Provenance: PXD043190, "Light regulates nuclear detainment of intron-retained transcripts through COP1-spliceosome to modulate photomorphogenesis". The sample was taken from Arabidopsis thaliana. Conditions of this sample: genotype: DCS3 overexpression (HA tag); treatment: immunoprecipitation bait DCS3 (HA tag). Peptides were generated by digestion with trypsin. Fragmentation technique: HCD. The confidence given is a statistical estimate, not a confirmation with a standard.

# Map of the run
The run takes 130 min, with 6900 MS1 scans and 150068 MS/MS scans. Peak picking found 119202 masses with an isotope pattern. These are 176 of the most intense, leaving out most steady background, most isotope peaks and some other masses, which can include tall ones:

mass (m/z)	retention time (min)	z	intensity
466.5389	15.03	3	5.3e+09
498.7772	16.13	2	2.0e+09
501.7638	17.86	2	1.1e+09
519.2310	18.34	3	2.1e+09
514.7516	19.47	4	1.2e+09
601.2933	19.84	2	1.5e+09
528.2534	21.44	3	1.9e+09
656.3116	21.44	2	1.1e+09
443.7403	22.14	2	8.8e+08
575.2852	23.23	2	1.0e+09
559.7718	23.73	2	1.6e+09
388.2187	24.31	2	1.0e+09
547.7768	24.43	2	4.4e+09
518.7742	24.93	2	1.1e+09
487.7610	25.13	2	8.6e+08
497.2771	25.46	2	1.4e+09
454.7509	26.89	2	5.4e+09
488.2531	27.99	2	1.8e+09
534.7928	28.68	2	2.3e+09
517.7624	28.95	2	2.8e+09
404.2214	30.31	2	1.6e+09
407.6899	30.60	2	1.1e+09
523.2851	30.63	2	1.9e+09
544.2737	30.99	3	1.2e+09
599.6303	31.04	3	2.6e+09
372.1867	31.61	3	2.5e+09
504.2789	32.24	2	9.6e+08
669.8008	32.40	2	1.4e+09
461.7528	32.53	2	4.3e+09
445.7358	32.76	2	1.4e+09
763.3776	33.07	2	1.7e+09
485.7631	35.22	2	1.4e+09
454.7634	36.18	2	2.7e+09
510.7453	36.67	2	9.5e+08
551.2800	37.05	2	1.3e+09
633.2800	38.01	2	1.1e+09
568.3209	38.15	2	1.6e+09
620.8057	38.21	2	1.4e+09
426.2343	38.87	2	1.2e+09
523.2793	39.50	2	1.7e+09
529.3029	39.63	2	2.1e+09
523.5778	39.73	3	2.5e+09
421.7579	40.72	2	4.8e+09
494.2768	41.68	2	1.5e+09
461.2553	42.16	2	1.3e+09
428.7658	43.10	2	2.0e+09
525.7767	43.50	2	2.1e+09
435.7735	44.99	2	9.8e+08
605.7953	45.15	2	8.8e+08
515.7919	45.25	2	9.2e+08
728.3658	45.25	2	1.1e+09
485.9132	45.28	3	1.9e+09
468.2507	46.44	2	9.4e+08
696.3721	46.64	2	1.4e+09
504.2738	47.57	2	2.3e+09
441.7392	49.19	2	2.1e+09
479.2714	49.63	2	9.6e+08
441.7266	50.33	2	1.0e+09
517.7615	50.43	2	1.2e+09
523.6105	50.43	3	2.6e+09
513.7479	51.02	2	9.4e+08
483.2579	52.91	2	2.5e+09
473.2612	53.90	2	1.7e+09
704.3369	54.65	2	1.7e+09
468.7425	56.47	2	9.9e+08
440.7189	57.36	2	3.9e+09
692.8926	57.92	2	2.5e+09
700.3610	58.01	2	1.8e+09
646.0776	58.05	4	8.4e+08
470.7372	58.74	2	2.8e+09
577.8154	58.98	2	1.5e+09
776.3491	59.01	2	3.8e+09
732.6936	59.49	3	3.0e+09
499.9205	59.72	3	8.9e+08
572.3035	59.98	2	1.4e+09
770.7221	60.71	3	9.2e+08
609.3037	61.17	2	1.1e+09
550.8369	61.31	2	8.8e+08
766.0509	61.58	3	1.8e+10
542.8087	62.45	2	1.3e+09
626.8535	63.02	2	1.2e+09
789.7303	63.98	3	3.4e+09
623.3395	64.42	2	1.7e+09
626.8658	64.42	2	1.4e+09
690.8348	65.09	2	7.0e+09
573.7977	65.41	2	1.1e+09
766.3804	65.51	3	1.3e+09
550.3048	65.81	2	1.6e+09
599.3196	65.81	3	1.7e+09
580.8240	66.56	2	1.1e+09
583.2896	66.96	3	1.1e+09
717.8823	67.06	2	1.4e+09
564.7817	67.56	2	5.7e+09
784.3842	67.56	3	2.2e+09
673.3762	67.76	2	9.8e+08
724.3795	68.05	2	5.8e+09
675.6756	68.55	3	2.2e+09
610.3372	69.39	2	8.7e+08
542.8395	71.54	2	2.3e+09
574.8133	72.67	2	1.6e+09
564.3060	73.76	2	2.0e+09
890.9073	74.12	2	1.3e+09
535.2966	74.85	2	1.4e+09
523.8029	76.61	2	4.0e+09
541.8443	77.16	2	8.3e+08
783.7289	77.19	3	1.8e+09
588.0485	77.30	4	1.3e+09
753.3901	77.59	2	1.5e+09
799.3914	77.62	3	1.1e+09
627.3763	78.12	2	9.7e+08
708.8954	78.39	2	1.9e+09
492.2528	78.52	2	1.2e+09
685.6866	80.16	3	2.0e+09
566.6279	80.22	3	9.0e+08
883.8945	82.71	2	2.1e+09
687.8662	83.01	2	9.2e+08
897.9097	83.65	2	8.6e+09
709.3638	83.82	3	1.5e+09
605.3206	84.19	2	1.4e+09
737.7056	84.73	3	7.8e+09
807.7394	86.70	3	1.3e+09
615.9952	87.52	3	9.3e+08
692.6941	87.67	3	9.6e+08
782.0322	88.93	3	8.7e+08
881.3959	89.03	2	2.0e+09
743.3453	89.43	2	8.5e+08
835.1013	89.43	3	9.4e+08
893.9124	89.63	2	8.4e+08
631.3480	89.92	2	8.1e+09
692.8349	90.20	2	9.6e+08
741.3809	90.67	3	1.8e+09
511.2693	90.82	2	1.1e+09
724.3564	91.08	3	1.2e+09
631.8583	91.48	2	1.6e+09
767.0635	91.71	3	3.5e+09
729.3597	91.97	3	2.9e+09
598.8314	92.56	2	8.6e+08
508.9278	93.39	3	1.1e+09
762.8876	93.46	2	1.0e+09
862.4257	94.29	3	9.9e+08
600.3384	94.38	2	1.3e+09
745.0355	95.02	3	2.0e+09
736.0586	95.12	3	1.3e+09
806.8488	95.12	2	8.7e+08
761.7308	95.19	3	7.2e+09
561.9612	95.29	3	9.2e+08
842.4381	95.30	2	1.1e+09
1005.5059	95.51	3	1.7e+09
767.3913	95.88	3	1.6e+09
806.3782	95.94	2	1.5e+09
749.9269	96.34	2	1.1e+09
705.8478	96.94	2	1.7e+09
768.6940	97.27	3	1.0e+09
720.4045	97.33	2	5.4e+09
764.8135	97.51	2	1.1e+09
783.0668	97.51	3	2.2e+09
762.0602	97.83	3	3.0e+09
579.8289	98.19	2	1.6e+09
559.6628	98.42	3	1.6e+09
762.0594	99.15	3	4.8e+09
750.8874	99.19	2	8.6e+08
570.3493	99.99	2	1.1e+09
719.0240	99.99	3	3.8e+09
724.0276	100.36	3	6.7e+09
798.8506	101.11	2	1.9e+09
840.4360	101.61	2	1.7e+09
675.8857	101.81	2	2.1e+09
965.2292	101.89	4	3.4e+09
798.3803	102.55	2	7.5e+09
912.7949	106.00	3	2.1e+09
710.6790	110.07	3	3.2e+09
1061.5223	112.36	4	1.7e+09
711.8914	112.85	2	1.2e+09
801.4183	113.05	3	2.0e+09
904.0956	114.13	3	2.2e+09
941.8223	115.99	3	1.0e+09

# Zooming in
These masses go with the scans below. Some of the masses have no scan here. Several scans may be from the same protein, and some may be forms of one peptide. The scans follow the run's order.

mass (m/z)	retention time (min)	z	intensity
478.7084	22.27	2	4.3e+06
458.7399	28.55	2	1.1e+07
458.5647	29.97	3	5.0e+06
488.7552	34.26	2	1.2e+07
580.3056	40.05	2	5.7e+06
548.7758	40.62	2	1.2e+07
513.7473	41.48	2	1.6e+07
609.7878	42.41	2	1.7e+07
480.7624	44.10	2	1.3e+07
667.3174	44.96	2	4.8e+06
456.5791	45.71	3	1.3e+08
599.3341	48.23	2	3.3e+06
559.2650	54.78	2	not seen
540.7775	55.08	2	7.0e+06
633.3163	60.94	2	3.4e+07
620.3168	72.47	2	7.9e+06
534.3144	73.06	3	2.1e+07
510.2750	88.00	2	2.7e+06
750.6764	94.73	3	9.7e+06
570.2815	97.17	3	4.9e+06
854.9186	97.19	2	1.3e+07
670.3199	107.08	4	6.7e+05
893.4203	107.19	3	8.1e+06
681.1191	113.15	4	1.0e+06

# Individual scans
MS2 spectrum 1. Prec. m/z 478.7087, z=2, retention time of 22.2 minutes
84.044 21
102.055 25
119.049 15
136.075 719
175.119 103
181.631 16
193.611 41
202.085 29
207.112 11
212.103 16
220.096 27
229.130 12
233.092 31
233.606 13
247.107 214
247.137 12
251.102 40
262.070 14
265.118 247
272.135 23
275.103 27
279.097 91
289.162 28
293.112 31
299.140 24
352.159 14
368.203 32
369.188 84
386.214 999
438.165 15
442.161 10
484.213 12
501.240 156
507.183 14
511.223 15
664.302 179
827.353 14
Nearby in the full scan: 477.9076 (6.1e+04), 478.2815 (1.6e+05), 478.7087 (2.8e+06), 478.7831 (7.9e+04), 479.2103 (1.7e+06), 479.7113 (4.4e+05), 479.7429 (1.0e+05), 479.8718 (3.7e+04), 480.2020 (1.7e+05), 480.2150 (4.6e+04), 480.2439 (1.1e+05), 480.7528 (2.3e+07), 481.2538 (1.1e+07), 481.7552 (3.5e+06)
Rank 1: EYYDPNR
Confidence: firm
Alternatives: nothing close
Labelled peaks:
y3 386.214
Y immonium 136.075
a2 265.118
y5 664.302
y4 501.240
y1 175.119
internal YD 279.097
y3-NH3 369.188
internal YD-CO 251.102
y3-H2O 368.203
b2 293.112
y2 289.162
b2-H2O 275.103
a1 102.055
y2-NH3 272.135
E-H2O immonium 84.044
internal PN 212.103
b3-H2O 438.165
y4-NH3 484.213
internal YYD 442.161

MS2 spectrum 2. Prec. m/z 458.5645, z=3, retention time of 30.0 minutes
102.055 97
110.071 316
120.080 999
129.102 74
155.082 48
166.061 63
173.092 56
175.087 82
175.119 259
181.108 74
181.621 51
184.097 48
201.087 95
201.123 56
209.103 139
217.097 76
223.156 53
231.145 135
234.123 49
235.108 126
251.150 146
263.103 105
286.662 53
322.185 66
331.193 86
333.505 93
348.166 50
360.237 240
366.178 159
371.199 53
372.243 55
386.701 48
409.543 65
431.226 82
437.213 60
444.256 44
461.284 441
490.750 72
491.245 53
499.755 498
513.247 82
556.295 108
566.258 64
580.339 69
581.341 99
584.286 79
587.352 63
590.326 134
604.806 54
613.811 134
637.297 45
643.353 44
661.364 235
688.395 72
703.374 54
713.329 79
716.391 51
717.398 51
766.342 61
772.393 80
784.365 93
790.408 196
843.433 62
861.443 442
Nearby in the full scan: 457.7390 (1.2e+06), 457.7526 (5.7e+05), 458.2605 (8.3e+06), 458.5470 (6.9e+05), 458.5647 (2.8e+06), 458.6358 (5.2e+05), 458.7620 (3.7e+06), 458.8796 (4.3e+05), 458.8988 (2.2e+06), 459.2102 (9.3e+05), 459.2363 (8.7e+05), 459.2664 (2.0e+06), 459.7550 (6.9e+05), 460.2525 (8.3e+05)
Rank 1: FDLHAEAETGKR
Confidence: firm
Alternatives: nothing close
Labelled peaks:
F immonium 120.080
y9++ 499.755
y8 861.443
y4 461.284
H immonium 110.071
y1 175.119
y3 360.237
y6 661.364
y7 790.408
internal DLH 366.178
internal LH 251.150
internal HA 209.103
y4++ 231.145
y5 590.326
y11++ 613.811
a2 235.108
y10++ 556.295
b2 263.103
E immonium 102.055
internal AE 201.087
b7 784.365
y9+++ 333.505
b4 513.247
y8++ 431.226
y7-H2O 772.393
b6 713.329
b5 584.286
internal HA-CO 181.108
y9-H2O++ 490.750
internal LHA 322.185
y11+++ 409.543
y8-H2O 843.433
internal DLHA 437.213
internal AE-CO 173.092
y11-H2O++ 604.806
y5-H2O++ 286.662
internal LH-CO 223.156
y10+++ 371.199
y9-NH3++ 491.245
b6-H2O++ 348.166
y7-H2O++ 386.701
y6-H2O 643.353
y4-NH3 444.256

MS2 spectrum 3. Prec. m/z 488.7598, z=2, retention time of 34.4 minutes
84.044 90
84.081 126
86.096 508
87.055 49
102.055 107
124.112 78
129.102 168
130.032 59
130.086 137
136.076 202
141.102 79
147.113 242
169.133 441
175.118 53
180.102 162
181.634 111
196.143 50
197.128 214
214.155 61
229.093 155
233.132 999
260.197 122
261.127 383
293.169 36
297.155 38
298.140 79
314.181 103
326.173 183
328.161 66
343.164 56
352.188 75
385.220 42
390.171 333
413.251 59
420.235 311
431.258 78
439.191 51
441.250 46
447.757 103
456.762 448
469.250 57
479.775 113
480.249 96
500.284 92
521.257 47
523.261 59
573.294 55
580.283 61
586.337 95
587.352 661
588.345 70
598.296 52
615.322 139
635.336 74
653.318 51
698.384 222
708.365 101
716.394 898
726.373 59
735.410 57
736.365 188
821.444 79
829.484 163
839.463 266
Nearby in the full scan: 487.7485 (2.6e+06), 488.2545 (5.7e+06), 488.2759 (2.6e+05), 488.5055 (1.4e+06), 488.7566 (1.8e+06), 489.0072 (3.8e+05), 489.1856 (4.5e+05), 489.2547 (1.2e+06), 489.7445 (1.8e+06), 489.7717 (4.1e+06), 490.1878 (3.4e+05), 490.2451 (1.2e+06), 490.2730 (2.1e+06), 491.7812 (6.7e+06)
Rank 1: M(ox)LEVGGNIK
Confidence: firm
Alternatives: nothing close
Labelled peaks:
a2 233.132
y7 716.394
y6 587.352
L/I immonium 86.096
p-CH4SO++ 456.762
b2 261.127
b3 390.171
y1 147.113
y7-H2O 698.384
b2-CH4SO 197.128
b3-CH4SO 326.173
y1-H2O 129.102
y8 829.484
internal GGN 229.093
y1-NH3 130.086
K-NH3 immonium 84.081
y2 260.197
E immonium 102.055
p-NH3++ 480.249
E-H2O immonium 84.044
y4 431.258
internal VGGN 328.161
y4-H2O 413.251
internal EVGG 343.164
N immonium 87.055

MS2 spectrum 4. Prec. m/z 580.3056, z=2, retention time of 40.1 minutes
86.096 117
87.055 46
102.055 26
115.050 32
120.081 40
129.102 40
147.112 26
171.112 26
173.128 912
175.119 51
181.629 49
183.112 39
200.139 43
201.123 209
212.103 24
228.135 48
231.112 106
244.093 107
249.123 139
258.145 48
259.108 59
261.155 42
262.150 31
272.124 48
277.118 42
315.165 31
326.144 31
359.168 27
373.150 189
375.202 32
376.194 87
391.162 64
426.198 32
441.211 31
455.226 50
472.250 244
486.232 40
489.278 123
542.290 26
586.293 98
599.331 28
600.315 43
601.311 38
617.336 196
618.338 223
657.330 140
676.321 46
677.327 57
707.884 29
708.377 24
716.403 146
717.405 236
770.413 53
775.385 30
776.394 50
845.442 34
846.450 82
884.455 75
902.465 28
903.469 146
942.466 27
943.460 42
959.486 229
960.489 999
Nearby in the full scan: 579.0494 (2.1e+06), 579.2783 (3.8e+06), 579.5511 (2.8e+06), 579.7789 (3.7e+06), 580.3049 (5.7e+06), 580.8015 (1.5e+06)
Rank 1: SLGGEVQLNSR
Confidence: firm
Alternatives: nothing close
Labelled peaks:
a2 173.128
y4-NH3 472.250
y9 959.486
b2 201.123
y5 617.336
y6 716.403
y4 489.278
L/I immonium 86.096
internal GGE 244.093
y3 376.194
y8-H2O 884.455
y1 175.119
internal VQ 228.135
b3 258.145
N immonium 87.055
y5-NH3 600.315
internal VQ-CO 200.139
b2-H2O 183.112
y7 845.442
b5-H2O 426.198
internal GG 115.050
b4 315.165
y2 262.150
y8 902.465
y5-H2O 599.331
y9-NH3 942.466
y3-NH3 359.168
E immonium 102.055
internal LG 171.112

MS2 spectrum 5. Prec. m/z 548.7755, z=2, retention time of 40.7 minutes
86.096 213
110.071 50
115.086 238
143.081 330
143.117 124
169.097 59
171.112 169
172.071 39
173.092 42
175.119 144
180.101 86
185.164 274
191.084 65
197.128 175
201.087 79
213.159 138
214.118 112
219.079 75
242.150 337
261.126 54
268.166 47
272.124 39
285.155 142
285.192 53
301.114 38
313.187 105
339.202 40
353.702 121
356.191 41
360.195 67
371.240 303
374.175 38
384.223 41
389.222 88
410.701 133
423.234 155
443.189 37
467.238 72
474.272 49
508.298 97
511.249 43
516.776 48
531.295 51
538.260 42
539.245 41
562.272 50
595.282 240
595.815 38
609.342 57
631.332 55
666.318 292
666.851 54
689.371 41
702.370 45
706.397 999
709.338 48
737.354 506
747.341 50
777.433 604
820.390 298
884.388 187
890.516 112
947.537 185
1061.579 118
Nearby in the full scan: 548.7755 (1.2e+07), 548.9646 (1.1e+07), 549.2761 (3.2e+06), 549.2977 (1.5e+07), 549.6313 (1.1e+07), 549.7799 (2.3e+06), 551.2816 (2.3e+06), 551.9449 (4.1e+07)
Rank 1: VLM(ox)AAGDTFR
Confidence: firm
Alternatives: nothing close
Labelled peaks:
y7 737.354
y8-CH4SO 820.390
y6 666.318
a2 185.164
y5 595.282
L/I immonium 86.096
y8 884.388
y3 423.234
y1 175.119
b2 213.159
b3 360.195
p-CH4SO++ 516.776
y4 538.260
Probable second peptide in the scan: AAVAAAENGLAPTHPVR/3 at m/z 548.96, with b2 143.081, b3 242.150, b4 313.187, y3 371.240, b5 384.223, y4 508.298, y5 609.342, y6 706.397, y7 777.433, y8 890.516, y9 947.537, y10 1061.579

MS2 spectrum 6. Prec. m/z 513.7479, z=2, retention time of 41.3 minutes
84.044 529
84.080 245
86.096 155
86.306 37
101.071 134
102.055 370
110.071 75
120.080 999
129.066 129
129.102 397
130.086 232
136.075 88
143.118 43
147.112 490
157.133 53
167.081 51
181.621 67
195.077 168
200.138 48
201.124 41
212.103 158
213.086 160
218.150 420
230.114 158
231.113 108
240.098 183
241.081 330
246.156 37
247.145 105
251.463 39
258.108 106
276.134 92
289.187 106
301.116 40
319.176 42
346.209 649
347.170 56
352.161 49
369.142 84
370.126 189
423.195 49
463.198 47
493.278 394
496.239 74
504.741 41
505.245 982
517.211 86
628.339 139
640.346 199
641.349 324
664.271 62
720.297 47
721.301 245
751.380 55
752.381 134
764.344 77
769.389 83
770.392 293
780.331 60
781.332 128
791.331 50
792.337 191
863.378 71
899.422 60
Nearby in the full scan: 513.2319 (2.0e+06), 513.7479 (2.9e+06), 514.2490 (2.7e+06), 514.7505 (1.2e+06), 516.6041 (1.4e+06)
Rank 1: QEEFFGAAK
Confidence: firm
Alternatives: nothing close
Labelled peaks:
F immonium 120.080
y4 346.209
E-H2O immonium 84.044
y1 147.112
y2 218.150
y1-H2O 129.102
y5 493.278
E immonium 102.055
b2-NH3 241.081
K-NH3 immonium 84.080
y1-NH3 130.086
y6 640.346
b3-NH3 370.126
b2-H2O 240.098
a2 230.114
a1 101.071
internal GA 129.066
y3 289.187
b2 258.108
y5++ 247.145
internal FGA 276.134
b3-H2O 369.142
y7 769.389
internal FGAA 347.170
y7-H2O 751.380
b7-H2O 791.331
y2-H2O 200.138
b6-H2O 720.297
y2-NH3 201.124
p-H2O++ 504.741

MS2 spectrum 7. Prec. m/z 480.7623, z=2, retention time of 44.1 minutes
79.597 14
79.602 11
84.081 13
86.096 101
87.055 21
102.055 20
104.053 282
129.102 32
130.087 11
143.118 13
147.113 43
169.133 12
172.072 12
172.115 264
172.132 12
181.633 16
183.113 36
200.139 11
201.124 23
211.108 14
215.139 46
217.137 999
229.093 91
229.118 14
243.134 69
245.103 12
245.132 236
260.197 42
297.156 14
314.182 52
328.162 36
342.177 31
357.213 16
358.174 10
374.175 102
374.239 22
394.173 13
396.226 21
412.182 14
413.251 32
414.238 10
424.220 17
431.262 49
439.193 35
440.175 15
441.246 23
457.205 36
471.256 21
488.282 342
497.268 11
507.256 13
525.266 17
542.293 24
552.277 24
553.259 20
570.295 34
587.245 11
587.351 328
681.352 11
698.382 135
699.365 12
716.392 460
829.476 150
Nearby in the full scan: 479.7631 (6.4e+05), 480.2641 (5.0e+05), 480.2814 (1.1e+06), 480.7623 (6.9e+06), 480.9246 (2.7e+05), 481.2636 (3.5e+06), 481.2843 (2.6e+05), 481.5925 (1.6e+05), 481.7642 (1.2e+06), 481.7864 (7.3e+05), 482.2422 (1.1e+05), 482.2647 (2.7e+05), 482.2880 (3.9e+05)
Relative to scan 3, this peptide measures about 16.00 Da lighter. The peaks in common include scan 3's y1, y2, y4, y6, y7 and y8. Moved by the same mass: scan 3's b2 to 245.132, b3 to 374.175.
Rank 1: MLEVGGNIK
Confidence: firm
Alternatives: nothing close
Labelled peaks:
a2 217.137
y7 716.392
y5 488.282
y6 587.351
M immonium 104.053
b2 245.132
y8 829.476
y7-H2O 698.382
b3 374.175
L/I immonium 86.096
internal GGN 229.093
internal LE 243.134
y4 431.262
internal LE-CO 215.139
y1 147.113
y2 260.197
internal VGGN 328.162
y1-H2O 129.102
y4-H2O 413.251
internal GGNI 342.177
internal EV-CO 201.124
y3 374.239
y5-NH3 471.256
N immonium 87.055
E immonium 102.055
y3-NH3 357.213
internal EV-H2O 211.108
internal EV 229.118
K-NH3 immonium 84.081
y7-NH3 699.365
internal GN 172.072
y1-NH3 130.087
y4-NH3 414.238

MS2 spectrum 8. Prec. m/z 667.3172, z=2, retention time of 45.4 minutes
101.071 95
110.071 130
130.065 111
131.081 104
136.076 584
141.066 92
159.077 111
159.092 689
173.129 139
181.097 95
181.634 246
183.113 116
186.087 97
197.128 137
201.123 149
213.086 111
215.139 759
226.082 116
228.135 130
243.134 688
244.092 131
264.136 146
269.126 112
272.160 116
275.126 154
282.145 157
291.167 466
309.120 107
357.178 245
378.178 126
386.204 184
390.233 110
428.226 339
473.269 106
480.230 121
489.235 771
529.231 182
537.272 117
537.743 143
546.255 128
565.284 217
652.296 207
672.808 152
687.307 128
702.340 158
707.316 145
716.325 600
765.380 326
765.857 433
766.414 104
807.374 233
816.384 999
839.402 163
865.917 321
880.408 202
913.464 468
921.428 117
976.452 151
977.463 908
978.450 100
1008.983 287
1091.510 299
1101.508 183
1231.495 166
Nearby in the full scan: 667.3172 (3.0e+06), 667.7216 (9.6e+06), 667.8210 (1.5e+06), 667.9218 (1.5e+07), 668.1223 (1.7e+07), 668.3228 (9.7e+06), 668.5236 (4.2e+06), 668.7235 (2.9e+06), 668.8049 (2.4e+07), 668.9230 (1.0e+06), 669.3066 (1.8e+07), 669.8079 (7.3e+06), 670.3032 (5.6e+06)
Rank 1: LENPDLDM(ox)VSGK
Confidence: firm
Alternatives: nothing close
Labelled peaks:
y9 977.463
y9++ 489.235
a2 215.139
b2 243.134
y9-CH4SO 913.464
y3 291.167
y7 765.380
y10 1091.510
b3 357.178
y6 652.296
y8 880.408
y10-NH3++ 537.743
internal PDLDM(ox)V 687.307
y10++ 546.255
y9-H2O++ 480.230
y5 537.272
y4 390.233
y5-CH4SO 473.269

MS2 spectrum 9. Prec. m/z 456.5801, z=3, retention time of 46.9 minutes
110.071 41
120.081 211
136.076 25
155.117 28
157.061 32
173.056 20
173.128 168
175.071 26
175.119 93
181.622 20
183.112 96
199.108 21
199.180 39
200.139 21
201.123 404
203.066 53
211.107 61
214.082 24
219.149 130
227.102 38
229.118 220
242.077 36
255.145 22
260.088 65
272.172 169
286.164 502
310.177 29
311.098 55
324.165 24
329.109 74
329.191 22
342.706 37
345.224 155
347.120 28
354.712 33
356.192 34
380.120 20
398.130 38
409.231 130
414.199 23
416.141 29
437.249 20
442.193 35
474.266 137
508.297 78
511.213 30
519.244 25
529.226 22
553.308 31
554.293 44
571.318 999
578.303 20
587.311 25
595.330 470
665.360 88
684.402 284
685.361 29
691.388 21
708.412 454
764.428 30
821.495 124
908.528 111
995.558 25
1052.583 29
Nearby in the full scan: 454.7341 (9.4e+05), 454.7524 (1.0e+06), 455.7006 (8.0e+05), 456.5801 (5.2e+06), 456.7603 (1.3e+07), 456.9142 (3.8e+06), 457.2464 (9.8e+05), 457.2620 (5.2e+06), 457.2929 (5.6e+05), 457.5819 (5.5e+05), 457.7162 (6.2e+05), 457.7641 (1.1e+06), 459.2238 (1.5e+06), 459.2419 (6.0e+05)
Rank 1: LSDGSSIISVHPR
Confidence: firm
Alternatives: nothing close
Labelled peaks:
y5 595.330
y6 708.412
b2 201.123
y2 272.172
a2 173.128
y3 409.231
y7 821.495
y8 908.528
b2-H2O 183.112
y1 175.119
y4 508.297
internal SDG 260.088
H immonium 110.071
internal SDG-H2O 242.077
b5-H2O 442.193
y6++ 354.712
y10 1052.583
internal SDGS 347.120
y9 995.558
internal SVH 324.165
y2-NH3 255.145
b6-H2O 529.226
y6-NH3 691.388
internal ISVH 437.249
y5-NH3 578.303

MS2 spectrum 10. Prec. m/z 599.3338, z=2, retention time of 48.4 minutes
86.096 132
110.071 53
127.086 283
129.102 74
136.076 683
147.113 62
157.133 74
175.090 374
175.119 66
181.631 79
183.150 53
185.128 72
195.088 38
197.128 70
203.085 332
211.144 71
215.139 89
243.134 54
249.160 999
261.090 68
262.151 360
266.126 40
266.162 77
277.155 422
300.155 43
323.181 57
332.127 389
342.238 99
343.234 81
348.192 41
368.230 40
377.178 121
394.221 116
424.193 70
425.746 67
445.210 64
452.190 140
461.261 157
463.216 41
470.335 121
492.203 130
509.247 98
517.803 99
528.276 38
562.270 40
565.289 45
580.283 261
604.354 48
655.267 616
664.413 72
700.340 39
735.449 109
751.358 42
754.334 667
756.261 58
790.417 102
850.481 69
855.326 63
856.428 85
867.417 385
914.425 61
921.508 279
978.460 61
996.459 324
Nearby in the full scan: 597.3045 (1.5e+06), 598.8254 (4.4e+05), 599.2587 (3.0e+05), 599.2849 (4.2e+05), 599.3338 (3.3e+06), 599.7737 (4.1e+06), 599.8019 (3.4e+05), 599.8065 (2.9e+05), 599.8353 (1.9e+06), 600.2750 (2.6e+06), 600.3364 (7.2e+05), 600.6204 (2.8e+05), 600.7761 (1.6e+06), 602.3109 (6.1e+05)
Rank 1: YLADAGHKPLL
Confidence: firm
Alternatives: nothing close
Labelled peaks:
a2 249.160
Y immonium 136.076
b2 277.155
y9 921.508
y9++ 461.261
L/I immonium 86.096
y4 470.335
internal AGHK 394.221
y7 735.449
y3 342.238
y10++ 517.803
b8 856.428
y6 664.413
y8 850.481
y8++ 425.746
b4-H2O 445.210
internal GHK 323.181
H immonium 110.071
internal LAD 300.155
b3 348.192
b4 463.216
internal AGH 266.126
y7++ 368.230

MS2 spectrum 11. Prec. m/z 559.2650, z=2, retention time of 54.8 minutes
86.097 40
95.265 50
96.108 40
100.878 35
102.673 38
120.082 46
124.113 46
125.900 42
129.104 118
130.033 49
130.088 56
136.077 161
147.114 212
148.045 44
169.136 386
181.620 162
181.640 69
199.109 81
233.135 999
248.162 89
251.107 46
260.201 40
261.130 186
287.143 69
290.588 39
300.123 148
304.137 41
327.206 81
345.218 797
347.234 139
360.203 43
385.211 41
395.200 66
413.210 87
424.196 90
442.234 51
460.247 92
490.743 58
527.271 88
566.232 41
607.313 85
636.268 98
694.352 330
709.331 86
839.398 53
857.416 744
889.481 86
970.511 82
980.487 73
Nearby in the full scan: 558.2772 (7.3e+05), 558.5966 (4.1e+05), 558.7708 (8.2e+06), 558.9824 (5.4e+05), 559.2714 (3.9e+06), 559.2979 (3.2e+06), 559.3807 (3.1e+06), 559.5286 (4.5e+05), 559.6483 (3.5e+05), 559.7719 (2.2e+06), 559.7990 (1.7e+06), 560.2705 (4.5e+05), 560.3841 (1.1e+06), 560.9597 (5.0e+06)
Rank 1: M(ox)IYSFDPTK
Confidence: firm
Alternatives: nothing close
Labelled peaks:
a2 233.135
y3 345.218
y7 857.416
y6 694.352
y1 147.114
b2 261.130
Y immonium 136.077
y1-H2O 129.104
y4 460.247
b3 424.196
y2 248.162
p-CH4SO++ 527.271
b6-CH4SO 709.331
y5 607.313
y8 970.511
y3-H2O 327.206
internal PT 199.109
y1-NH3 130.088
y7-H2O 839.398
y4-H2O 442.234
F immonium 120.082
internal YS 251.107
L/I immonium 86.097

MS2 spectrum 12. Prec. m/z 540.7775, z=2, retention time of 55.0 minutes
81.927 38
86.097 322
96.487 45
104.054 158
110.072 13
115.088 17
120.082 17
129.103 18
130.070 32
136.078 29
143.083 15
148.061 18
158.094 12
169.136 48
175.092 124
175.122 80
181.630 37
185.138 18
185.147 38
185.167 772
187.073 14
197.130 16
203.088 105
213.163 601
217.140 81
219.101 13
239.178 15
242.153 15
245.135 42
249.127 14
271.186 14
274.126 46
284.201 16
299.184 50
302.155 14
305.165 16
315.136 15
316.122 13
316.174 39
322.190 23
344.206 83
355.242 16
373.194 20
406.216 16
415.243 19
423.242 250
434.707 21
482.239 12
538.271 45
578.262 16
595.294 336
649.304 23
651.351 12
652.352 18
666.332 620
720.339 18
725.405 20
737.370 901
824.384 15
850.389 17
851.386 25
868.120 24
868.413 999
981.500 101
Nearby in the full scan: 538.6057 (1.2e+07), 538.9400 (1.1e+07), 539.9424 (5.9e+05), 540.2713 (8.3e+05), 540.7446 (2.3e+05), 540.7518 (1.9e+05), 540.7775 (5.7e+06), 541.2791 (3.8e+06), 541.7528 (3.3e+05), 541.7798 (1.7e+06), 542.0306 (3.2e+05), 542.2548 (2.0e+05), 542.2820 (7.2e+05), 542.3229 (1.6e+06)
Against scan 5, this peptide measures about 16.00 Da lighter. Recurring here: that scan's b2, y1, y3, y4, y5, y6 and y7. Shifted by that mass: that scan's b3 to 344.206.
Rank 1: VLMAAGDTFR
Confidence: firm
Alternatives: nothing close
Labelled peaks:
y8 868.413
y7 737.370
a2 185.167
y6 666.332
b2 213.163
y5 595.294
L/I immonium 86.097
y3 423.242
M immonium 104.054
internal MA-CO 175.092
internal MA 203.088
y9 981.500
b3 344.206
internal LM-CO 217.140
y1 175.122
internal MAA 274.126
y4 538.271
internal LM 245.135
internal LMA 316.174
y8-NH3 851.386
y6-NH3 649.304
y2 322.190
y8++ 434.707
b4 415.243
y7-NH3 720.339
F immonium 120.082
internal AA-CO 115.088
y3-NH3 406.216
y5-NH3 578.262
y2-NH3 305.165
internal AA 143.083
internal AAGD 315.136
internal TF 249.127
y1-NH3 158.094

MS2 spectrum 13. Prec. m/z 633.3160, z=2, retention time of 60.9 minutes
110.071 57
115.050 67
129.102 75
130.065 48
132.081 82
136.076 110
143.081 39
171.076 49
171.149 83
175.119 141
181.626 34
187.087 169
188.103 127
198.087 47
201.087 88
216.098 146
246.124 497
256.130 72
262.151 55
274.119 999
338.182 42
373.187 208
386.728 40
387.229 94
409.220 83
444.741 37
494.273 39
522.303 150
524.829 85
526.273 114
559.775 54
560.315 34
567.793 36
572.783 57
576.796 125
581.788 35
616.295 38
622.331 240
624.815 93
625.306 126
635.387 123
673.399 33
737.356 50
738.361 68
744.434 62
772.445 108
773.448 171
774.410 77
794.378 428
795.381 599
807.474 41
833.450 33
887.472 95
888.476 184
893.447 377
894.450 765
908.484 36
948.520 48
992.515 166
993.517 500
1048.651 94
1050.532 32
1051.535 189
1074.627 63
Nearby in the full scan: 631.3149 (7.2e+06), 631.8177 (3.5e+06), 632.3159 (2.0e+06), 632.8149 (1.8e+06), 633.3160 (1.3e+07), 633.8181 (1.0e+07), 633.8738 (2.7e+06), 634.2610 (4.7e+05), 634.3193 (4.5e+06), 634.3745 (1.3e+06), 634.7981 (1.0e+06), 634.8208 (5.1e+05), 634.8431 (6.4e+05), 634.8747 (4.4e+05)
Rank 1: NTYDHLLFSR
Confidence: firm
Alternatives: nothing close
Labelled peaks:
y4 522.303
b2 216.098
y1 175.119
a2 188.103
y5 635.387
Y immonium 136.076
y6 772.445
y7 887.472
y3 409.220
H immonium 110.071
y2 262.151
b2-H2O 198.087
y6++ 386.728
y8 1050.532

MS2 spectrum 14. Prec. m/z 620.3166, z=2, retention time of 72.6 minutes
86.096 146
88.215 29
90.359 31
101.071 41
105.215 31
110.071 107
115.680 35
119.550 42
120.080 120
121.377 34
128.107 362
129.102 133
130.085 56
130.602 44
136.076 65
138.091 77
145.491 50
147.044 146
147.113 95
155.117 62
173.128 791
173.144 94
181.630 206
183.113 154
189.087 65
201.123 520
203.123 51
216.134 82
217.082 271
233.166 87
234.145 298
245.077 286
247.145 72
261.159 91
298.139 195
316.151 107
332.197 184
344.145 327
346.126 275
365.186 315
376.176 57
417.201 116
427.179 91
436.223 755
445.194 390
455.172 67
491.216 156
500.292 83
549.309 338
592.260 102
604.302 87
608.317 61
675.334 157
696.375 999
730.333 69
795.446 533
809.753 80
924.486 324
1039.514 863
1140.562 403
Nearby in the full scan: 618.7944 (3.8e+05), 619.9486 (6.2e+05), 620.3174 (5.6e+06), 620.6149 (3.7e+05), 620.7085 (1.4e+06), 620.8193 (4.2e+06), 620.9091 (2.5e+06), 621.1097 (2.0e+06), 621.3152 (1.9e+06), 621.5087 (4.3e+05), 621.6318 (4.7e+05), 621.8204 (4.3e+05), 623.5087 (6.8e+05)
Rank 1: VTDEVFIAMSK
Confidence: firm
Alternatives: nothing close
Labelled peaks:
y6 696.375
y9 1039.514
a2 173.128
y4 436.223
y7 795.446
b2 201.123
y10 1140.562
b4 445.194
y5 549.309
internal DEV 344.145
y8 924.486
y3 365.186
y2 234.145
internal DE 245.077
internal TDE 346.126
internal TD 217.082
b3-H2O 298.139
internal FIA 332.197
internal DEVF 491.216
b2-H2O 183.113
L/I immonium 86.096
y1-H2O 129.102
F immonium 120.080
a4 417.201
b3 316.151
y1 147.113
internal FI 261.159
b4-H2O 427.179
internal FI-CO 233.166
y2-H2O 216.134
internal VF 247.145
internal TD-CO 189.087
y1-NH3 130.085

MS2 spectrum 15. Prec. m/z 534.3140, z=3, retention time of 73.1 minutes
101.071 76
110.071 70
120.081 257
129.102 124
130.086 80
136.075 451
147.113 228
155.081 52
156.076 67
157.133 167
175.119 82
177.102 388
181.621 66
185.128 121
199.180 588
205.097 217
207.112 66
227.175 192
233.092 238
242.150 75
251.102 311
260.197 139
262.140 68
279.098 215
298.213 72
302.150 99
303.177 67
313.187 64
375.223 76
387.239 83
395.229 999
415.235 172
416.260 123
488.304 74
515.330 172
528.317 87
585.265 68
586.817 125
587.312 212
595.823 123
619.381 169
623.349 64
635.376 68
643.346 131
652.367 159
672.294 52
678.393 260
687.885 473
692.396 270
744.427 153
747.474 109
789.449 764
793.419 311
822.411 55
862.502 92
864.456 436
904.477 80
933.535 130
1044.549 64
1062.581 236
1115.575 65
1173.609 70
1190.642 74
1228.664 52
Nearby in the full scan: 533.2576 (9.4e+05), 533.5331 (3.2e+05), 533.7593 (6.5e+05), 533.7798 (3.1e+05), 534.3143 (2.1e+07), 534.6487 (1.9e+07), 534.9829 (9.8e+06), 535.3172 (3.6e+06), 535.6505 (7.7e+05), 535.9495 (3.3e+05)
Rank 1: LLALQEADKPYVIK
Confidence: firm
Alternatives: nothing close
Labelled peaks:
a2 199.180
y12++ 687.885
Y immonium 136.075
y9 1062.581
y1 147.113
y10-NH3++ 587.312
b2 227.175
y5 619.381
y11++ 652.367
y13++ 744.427
y2 260.197
y8 933.535
y10-H2O++ 586.817
y1-H2O 129.102
y10++ 595.823
y6 747.474
y7 862.502
p-H2O+++ 528.317
y1-NH3 130.086
Q immonium 101.071
y10 1190.642
b3 298.213
y10-NH3 1173.609
internal ALQ 313.187

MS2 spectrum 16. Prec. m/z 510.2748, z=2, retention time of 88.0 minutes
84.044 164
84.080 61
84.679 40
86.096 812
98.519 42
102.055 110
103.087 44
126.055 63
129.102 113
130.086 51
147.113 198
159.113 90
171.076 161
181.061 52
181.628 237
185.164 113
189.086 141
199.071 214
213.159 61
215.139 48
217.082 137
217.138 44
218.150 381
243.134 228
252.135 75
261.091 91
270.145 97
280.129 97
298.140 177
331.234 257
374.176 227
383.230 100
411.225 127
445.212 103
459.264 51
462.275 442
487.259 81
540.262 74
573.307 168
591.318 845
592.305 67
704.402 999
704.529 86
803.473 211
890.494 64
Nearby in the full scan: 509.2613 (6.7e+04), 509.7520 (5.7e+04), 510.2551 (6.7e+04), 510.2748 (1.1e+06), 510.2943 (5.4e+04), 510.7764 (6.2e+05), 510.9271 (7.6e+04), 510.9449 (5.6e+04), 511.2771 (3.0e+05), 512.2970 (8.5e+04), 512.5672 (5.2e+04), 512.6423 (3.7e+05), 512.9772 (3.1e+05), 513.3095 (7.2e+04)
Rank 1: ESVLEMLAK
Confidence: firm
Alternatives: nothing close
Labelled peaks:
y6 704.402
y5 591.318
L/I immonium 86.096
y4 462.275
y2 218.150
y3 331.234
internal LE 243.134
internal LEM 374.176
b2-H2O 199.071
y7 803.473
y1 147.113
b3-H2O 298.140
y5-H2O 573.307
E-H2O immonium 84.044
a2 189.086
b2 217.082
b4-H2O 411.225
internal VL-CO 185.164
y1-H2O 129.102
a1 102.055
internal EMLA 445.212
internal EM 261.091
internal LEML 487.259
b5-H2O 540.262
y8 890.494
internal VL 213.159
K-NH3 immonium 84.080
y1-NH3 130.086
internal LE-CO 215.139

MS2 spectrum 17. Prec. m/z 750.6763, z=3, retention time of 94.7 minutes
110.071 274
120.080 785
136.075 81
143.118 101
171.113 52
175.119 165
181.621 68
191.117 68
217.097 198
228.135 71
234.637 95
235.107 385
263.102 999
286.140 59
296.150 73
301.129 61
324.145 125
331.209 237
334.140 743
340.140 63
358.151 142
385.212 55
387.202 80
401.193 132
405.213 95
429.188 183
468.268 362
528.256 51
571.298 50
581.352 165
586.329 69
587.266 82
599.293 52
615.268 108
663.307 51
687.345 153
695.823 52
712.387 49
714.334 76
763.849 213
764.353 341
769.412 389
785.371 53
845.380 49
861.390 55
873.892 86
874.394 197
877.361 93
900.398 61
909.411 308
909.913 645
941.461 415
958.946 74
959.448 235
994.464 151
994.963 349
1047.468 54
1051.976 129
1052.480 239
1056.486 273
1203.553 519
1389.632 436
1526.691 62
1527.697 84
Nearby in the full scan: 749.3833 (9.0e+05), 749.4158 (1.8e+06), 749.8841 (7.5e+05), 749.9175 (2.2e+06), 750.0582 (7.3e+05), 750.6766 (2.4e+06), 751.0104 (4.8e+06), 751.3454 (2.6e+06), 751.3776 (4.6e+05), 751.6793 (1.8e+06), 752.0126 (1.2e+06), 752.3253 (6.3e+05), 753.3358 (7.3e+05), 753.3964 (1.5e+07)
Rank 1: FDAVAGYHWFDGDGMIHGVR
Confidence: firm
Alternatives: nothing close
Labelled peaks:
b2 263.102
F immonium 120.080
b3 334.140
y16++ iso1 909.913
y11 1203.553
y12 1389.632
y9 941.461
y7 769.412
a2 235.107
y4 468.268
y18++ iso1 994.963
y13++ iso1 764.353
y16++ 909.411
H immonium 110.071
y10 1056.486
y19++ iso1 1052.480
y3 331.209
y13++ 763.849
internal AGYH 429.188
y5 581.352
y1 175.119
y18++ 994.464
internal GYH 358.151
y19++ 1051.976
internal HW 324.145
internal AV-CO 143.118
y4++ 234.637
y15++ 873.892
y13 iso1 1527.697
Y immonium 136.075
y17++ 958.946
internal HW-CO 296.150
internal VAG 228.135
y13 1526.691
y16-H2O++ 900.398
internal YH 301.129
internal DAV 286.140
y7++ 385.212
b8 861.390
b9 1047.468
internal AV 171.113
y18+++ 663.307
y14++ 845.380
y6 712.387

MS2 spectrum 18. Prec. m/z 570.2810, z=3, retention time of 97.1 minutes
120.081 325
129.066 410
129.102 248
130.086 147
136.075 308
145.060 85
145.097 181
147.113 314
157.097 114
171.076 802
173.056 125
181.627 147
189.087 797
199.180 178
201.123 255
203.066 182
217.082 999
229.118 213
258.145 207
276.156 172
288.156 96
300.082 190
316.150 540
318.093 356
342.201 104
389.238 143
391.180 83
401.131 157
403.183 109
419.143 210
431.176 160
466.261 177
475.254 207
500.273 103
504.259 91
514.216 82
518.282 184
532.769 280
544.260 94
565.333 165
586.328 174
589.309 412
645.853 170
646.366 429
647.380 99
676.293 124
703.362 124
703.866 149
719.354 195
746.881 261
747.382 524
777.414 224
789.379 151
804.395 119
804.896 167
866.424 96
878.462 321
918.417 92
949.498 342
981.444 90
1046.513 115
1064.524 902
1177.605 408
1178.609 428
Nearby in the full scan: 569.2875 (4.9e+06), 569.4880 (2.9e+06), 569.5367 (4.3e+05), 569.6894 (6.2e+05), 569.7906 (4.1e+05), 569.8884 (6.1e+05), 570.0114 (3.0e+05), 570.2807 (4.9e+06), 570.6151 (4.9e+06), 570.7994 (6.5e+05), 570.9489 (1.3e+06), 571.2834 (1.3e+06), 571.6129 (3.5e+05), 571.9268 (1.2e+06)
Rank 1: TDSDIIDATMKELEK
Confidence: firm
Alternatives: nothing close
Labelled peaks:
b2 217.082
y9 1064.524
a2 189.087
internal SDI 316.150
y5 646.366
y10 iso1 1178.609
y10++ 589.309
y10 1177.605
internal DSD 318.093
y8 949.498
y7 878.462
y1 147.113
y9++ 532.769
y13++ 746.881
internal DI-CO 201.123
y1-H2O 129.102
y6 777.414
internal DI 229.118
b4 419.143
y8++ 475.254
y2-H2O 258.145
internal DSD-H2O 300.082
y4 518.282
internal DS 203.066
y2 276.156
y11++ 645.853
y14++ iso1 804.896
internal DSDI 431.176
b4-H2O 401.131
y12++ iso1 703.866
y1-NH3 130.086
y3 389.238
y12++ 703.362
y14++ 804.395
y9-H2O 1046.513
internal DII 342.201
y4-H2O 500.273
b5-H2O 514.216

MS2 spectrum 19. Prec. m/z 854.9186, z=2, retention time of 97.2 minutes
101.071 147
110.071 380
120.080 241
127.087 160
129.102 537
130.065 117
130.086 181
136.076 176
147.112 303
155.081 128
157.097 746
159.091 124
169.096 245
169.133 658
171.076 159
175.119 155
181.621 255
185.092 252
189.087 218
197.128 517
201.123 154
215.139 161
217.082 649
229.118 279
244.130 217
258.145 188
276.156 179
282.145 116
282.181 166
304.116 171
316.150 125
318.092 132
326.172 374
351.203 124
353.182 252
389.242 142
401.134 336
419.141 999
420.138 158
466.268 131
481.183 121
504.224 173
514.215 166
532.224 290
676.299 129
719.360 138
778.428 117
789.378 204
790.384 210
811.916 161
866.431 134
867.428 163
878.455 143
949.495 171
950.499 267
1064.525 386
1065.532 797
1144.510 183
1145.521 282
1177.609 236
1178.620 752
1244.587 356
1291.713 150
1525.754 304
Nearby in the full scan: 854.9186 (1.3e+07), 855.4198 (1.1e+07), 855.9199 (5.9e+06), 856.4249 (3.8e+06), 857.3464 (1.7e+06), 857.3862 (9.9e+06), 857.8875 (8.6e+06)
The same neutral mass as scan 18, in a different charge state and at about the same time. Recurring here: scan 18's b4, y1, y2, y3, y7, y8, y9 and y10.
Rank 1: TDSDIIDATMKELEK
Confidence: firm
Alternatives: nothing close
Labelled peaks:
b4 419.141
b2 217.082
y1-H2O 129.102
y9 1064.525
b4-H2O 401.134
y1 147.112
b5 532.224
y10 1177.609
a2 189.087
y2-H2O 258.145
y1-NH3 130.086
y2 276.156
y8 949.495
b3 304.116
b5-H2O 514.215
y7 878.455
y3 389.242
internal DSD 318.092
internal SDI 316.150

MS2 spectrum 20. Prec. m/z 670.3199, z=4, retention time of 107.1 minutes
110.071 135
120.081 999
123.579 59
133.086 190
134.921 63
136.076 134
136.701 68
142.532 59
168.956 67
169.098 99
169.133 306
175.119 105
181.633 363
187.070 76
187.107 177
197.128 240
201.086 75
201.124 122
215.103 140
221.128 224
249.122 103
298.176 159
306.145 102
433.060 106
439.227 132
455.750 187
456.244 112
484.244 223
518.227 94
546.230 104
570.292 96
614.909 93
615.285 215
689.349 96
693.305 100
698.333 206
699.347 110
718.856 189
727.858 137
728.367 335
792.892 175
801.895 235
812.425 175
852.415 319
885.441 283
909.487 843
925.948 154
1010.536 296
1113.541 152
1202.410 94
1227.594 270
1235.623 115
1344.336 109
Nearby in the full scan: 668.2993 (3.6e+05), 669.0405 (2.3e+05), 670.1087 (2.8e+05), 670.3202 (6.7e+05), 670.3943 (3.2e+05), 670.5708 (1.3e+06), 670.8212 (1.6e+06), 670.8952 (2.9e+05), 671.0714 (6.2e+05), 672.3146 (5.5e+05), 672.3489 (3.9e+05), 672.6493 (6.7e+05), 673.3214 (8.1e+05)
Rank 1: VDPVTGEMFTFGYSHTPPYLTYR
Confidence: good
Alternatives: nothing close
Labelled peaks:
F immonium 120.081
y7 909.487
internal PV-CO 169.133
y8 1010.536
internal PV 197.128
internal FT-CO 221.128
internal PVTGE 484.244
internal PVTGEM 615.285
b7 698.333
y12-H2O++ 718.856
a2 187.107
y13-NH3++ 792.892
y6 812.425
internal PVT 298.176
b2 215.103
y12++ 727.858
H immonium 110.071
Y immonium 136.076
y3 439.227
internal VT 201.124
y11++ 699.347
y1 175.119
internal FT 249.122
internal TFG 306.145
internal GE 187.070

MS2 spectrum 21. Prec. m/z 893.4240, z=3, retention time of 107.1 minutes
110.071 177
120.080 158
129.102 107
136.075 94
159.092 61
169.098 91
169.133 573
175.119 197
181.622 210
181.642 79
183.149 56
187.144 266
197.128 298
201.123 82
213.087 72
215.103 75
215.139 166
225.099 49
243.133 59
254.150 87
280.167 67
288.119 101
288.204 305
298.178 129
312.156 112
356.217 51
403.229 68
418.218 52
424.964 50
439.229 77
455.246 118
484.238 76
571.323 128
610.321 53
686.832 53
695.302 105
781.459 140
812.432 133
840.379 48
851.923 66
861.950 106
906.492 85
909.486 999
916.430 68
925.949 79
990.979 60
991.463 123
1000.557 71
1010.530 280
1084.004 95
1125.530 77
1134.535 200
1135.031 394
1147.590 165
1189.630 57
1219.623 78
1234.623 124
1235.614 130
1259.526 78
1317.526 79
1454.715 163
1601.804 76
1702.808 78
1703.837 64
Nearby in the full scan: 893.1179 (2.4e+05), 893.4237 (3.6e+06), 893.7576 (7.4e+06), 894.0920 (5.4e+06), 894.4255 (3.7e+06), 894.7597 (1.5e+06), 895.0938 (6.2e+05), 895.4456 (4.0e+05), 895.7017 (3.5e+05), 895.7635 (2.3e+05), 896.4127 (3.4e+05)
The same neutral mass as scan 20, at another charge and at about the same time. Recurring here: that scan's b2, y1, y3, y6, y7 and y8.
Rank 1: VDPVTGEMFTFGYSHTPPYLTYR
Confidence: firm
Alternatives: nothing close
Labelled peaks:
y7 909.486
internal PV-CO 169.133
y19++ iso1 1135.031
internal PV 197.128
y8 1010.530
internal LT-CO 187.144
y19++ 1134.535
y1 175.119
H immonium 110.071
internal LT 215.139
y9 1147.590
y12 1454.715
F immonium 120.080
y6 812.432
internal PVT 298.178
y10 1234.623
y7++ 455.246
b3 312.156
internal TGE 288.119
y18++ 1084.004
Y immonium 136.075
internal VT 201.123
y14 1702.808
y3 439.229
y19-H2O++ 1125.530
internal PVTGE 484.238
b2 215.103
internal DP 213.087
internal PVT-H2O 280.167
y14++ 851.923
y16++ 990.979
internal SH 225.099

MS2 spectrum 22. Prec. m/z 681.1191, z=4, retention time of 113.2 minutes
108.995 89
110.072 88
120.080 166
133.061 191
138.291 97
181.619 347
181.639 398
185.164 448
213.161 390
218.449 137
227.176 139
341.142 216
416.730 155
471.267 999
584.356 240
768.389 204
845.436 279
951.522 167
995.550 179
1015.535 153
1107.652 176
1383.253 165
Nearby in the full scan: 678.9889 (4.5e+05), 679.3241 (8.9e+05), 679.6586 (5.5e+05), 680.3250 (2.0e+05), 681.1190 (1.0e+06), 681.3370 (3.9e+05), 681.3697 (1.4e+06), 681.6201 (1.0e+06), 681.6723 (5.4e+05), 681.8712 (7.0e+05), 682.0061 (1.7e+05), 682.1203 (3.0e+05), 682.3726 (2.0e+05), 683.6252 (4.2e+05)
Rank 1: IVSGAPNEILLVLDGNTGLNM(ox)LPQAR
Confidence: good
Alternatives: nothing close
Labelled peaks:
y4 471.267
a2 185.164
b2 213.161
y7 845.436
y5 584.356
b8 768.389
b11 1107.652
y9 1015.535
internal IL 227.176

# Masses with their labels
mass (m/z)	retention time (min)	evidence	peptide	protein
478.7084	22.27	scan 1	EYYDPNR	PDS
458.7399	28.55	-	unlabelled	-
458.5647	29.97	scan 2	FDLHAEAETGKR	CCD1
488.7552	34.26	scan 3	M(ox)LEVGGNIK	CCD1
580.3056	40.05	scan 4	SLGGEVQLNSR	PDS
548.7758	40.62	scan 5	VLM(ox)AAGDTFR	CPFTSY
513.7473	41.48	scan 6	QEEFFGAAK	CCD1
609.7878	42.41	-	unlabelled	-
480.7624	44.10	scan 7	MLEVGGNIK	CCD1
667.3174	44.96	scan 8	LENPDLDM(ox)VSGK	CCD1
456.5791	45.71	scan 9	LSDGSSIISVHPR	CCD1
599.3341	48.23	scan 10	YLADAGHKPLL	PDS
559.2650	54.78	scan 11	M(ox)IYSFDPTK	CCD1
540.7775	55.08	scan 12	VLMAAGDTFR	CPFTSY
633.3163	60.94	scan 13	NTYDHLLFSR	PDS
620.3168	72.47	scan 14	VTDEVFIAMSK	PDS
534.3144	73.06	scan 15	LLALQEADKPYVIK	CCD1
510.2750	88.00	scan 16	ESVLEMLAK	CPFTSY
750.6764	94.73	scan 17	FDAVAGYHWFDGDGMIHGVR	CCD1
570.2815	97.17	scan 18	TDSDIIDATMKELEK	PDS
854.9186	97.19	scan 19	TDSDIIDATMKELEK	PDS
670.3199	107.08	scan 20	VDPVTGEMFTFGYSHTPPYLTYR	CCD1
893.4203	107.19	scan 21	VDPVTGEMFTFGYSHTPPYLTYR	CCD1
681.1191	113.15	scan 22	IVSGAPNEILLVLDGNTGLNM(ox)LPQAR	CPFTSY

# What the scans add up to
- Scans 1, 4, 10, 13, 14, 18 and 19: 6 peptides of 15-cis-phytoene desaturase, chloroplastic/chromoplastic (PDS, Q07356). These scans cover residues 110-120, 257-267, 319-329, 404-413, 429-435 and 452-466 of its 566 residues.
- Scans 2, 3, 6, 7, 8, 9, 11, 15, 17, 20 and 21: 9 peptides of Carotenoid 9,10(9',10')-cleavage dioxygenase 1 (CCD1, O65572). These scans cover residues 5-17, 88-107, 127-135, 183-196, 225-247, 299-307, 354-365 and 433-453 of its 538 residues.
- Scans 5, 12, 16 and 22: 3 peptides of Cell division protein FtsY homolog, chloroplastic (CPFTSY, O80842). These scans cover residues 142-150, 195-204 and 279-304 of its 366 residues.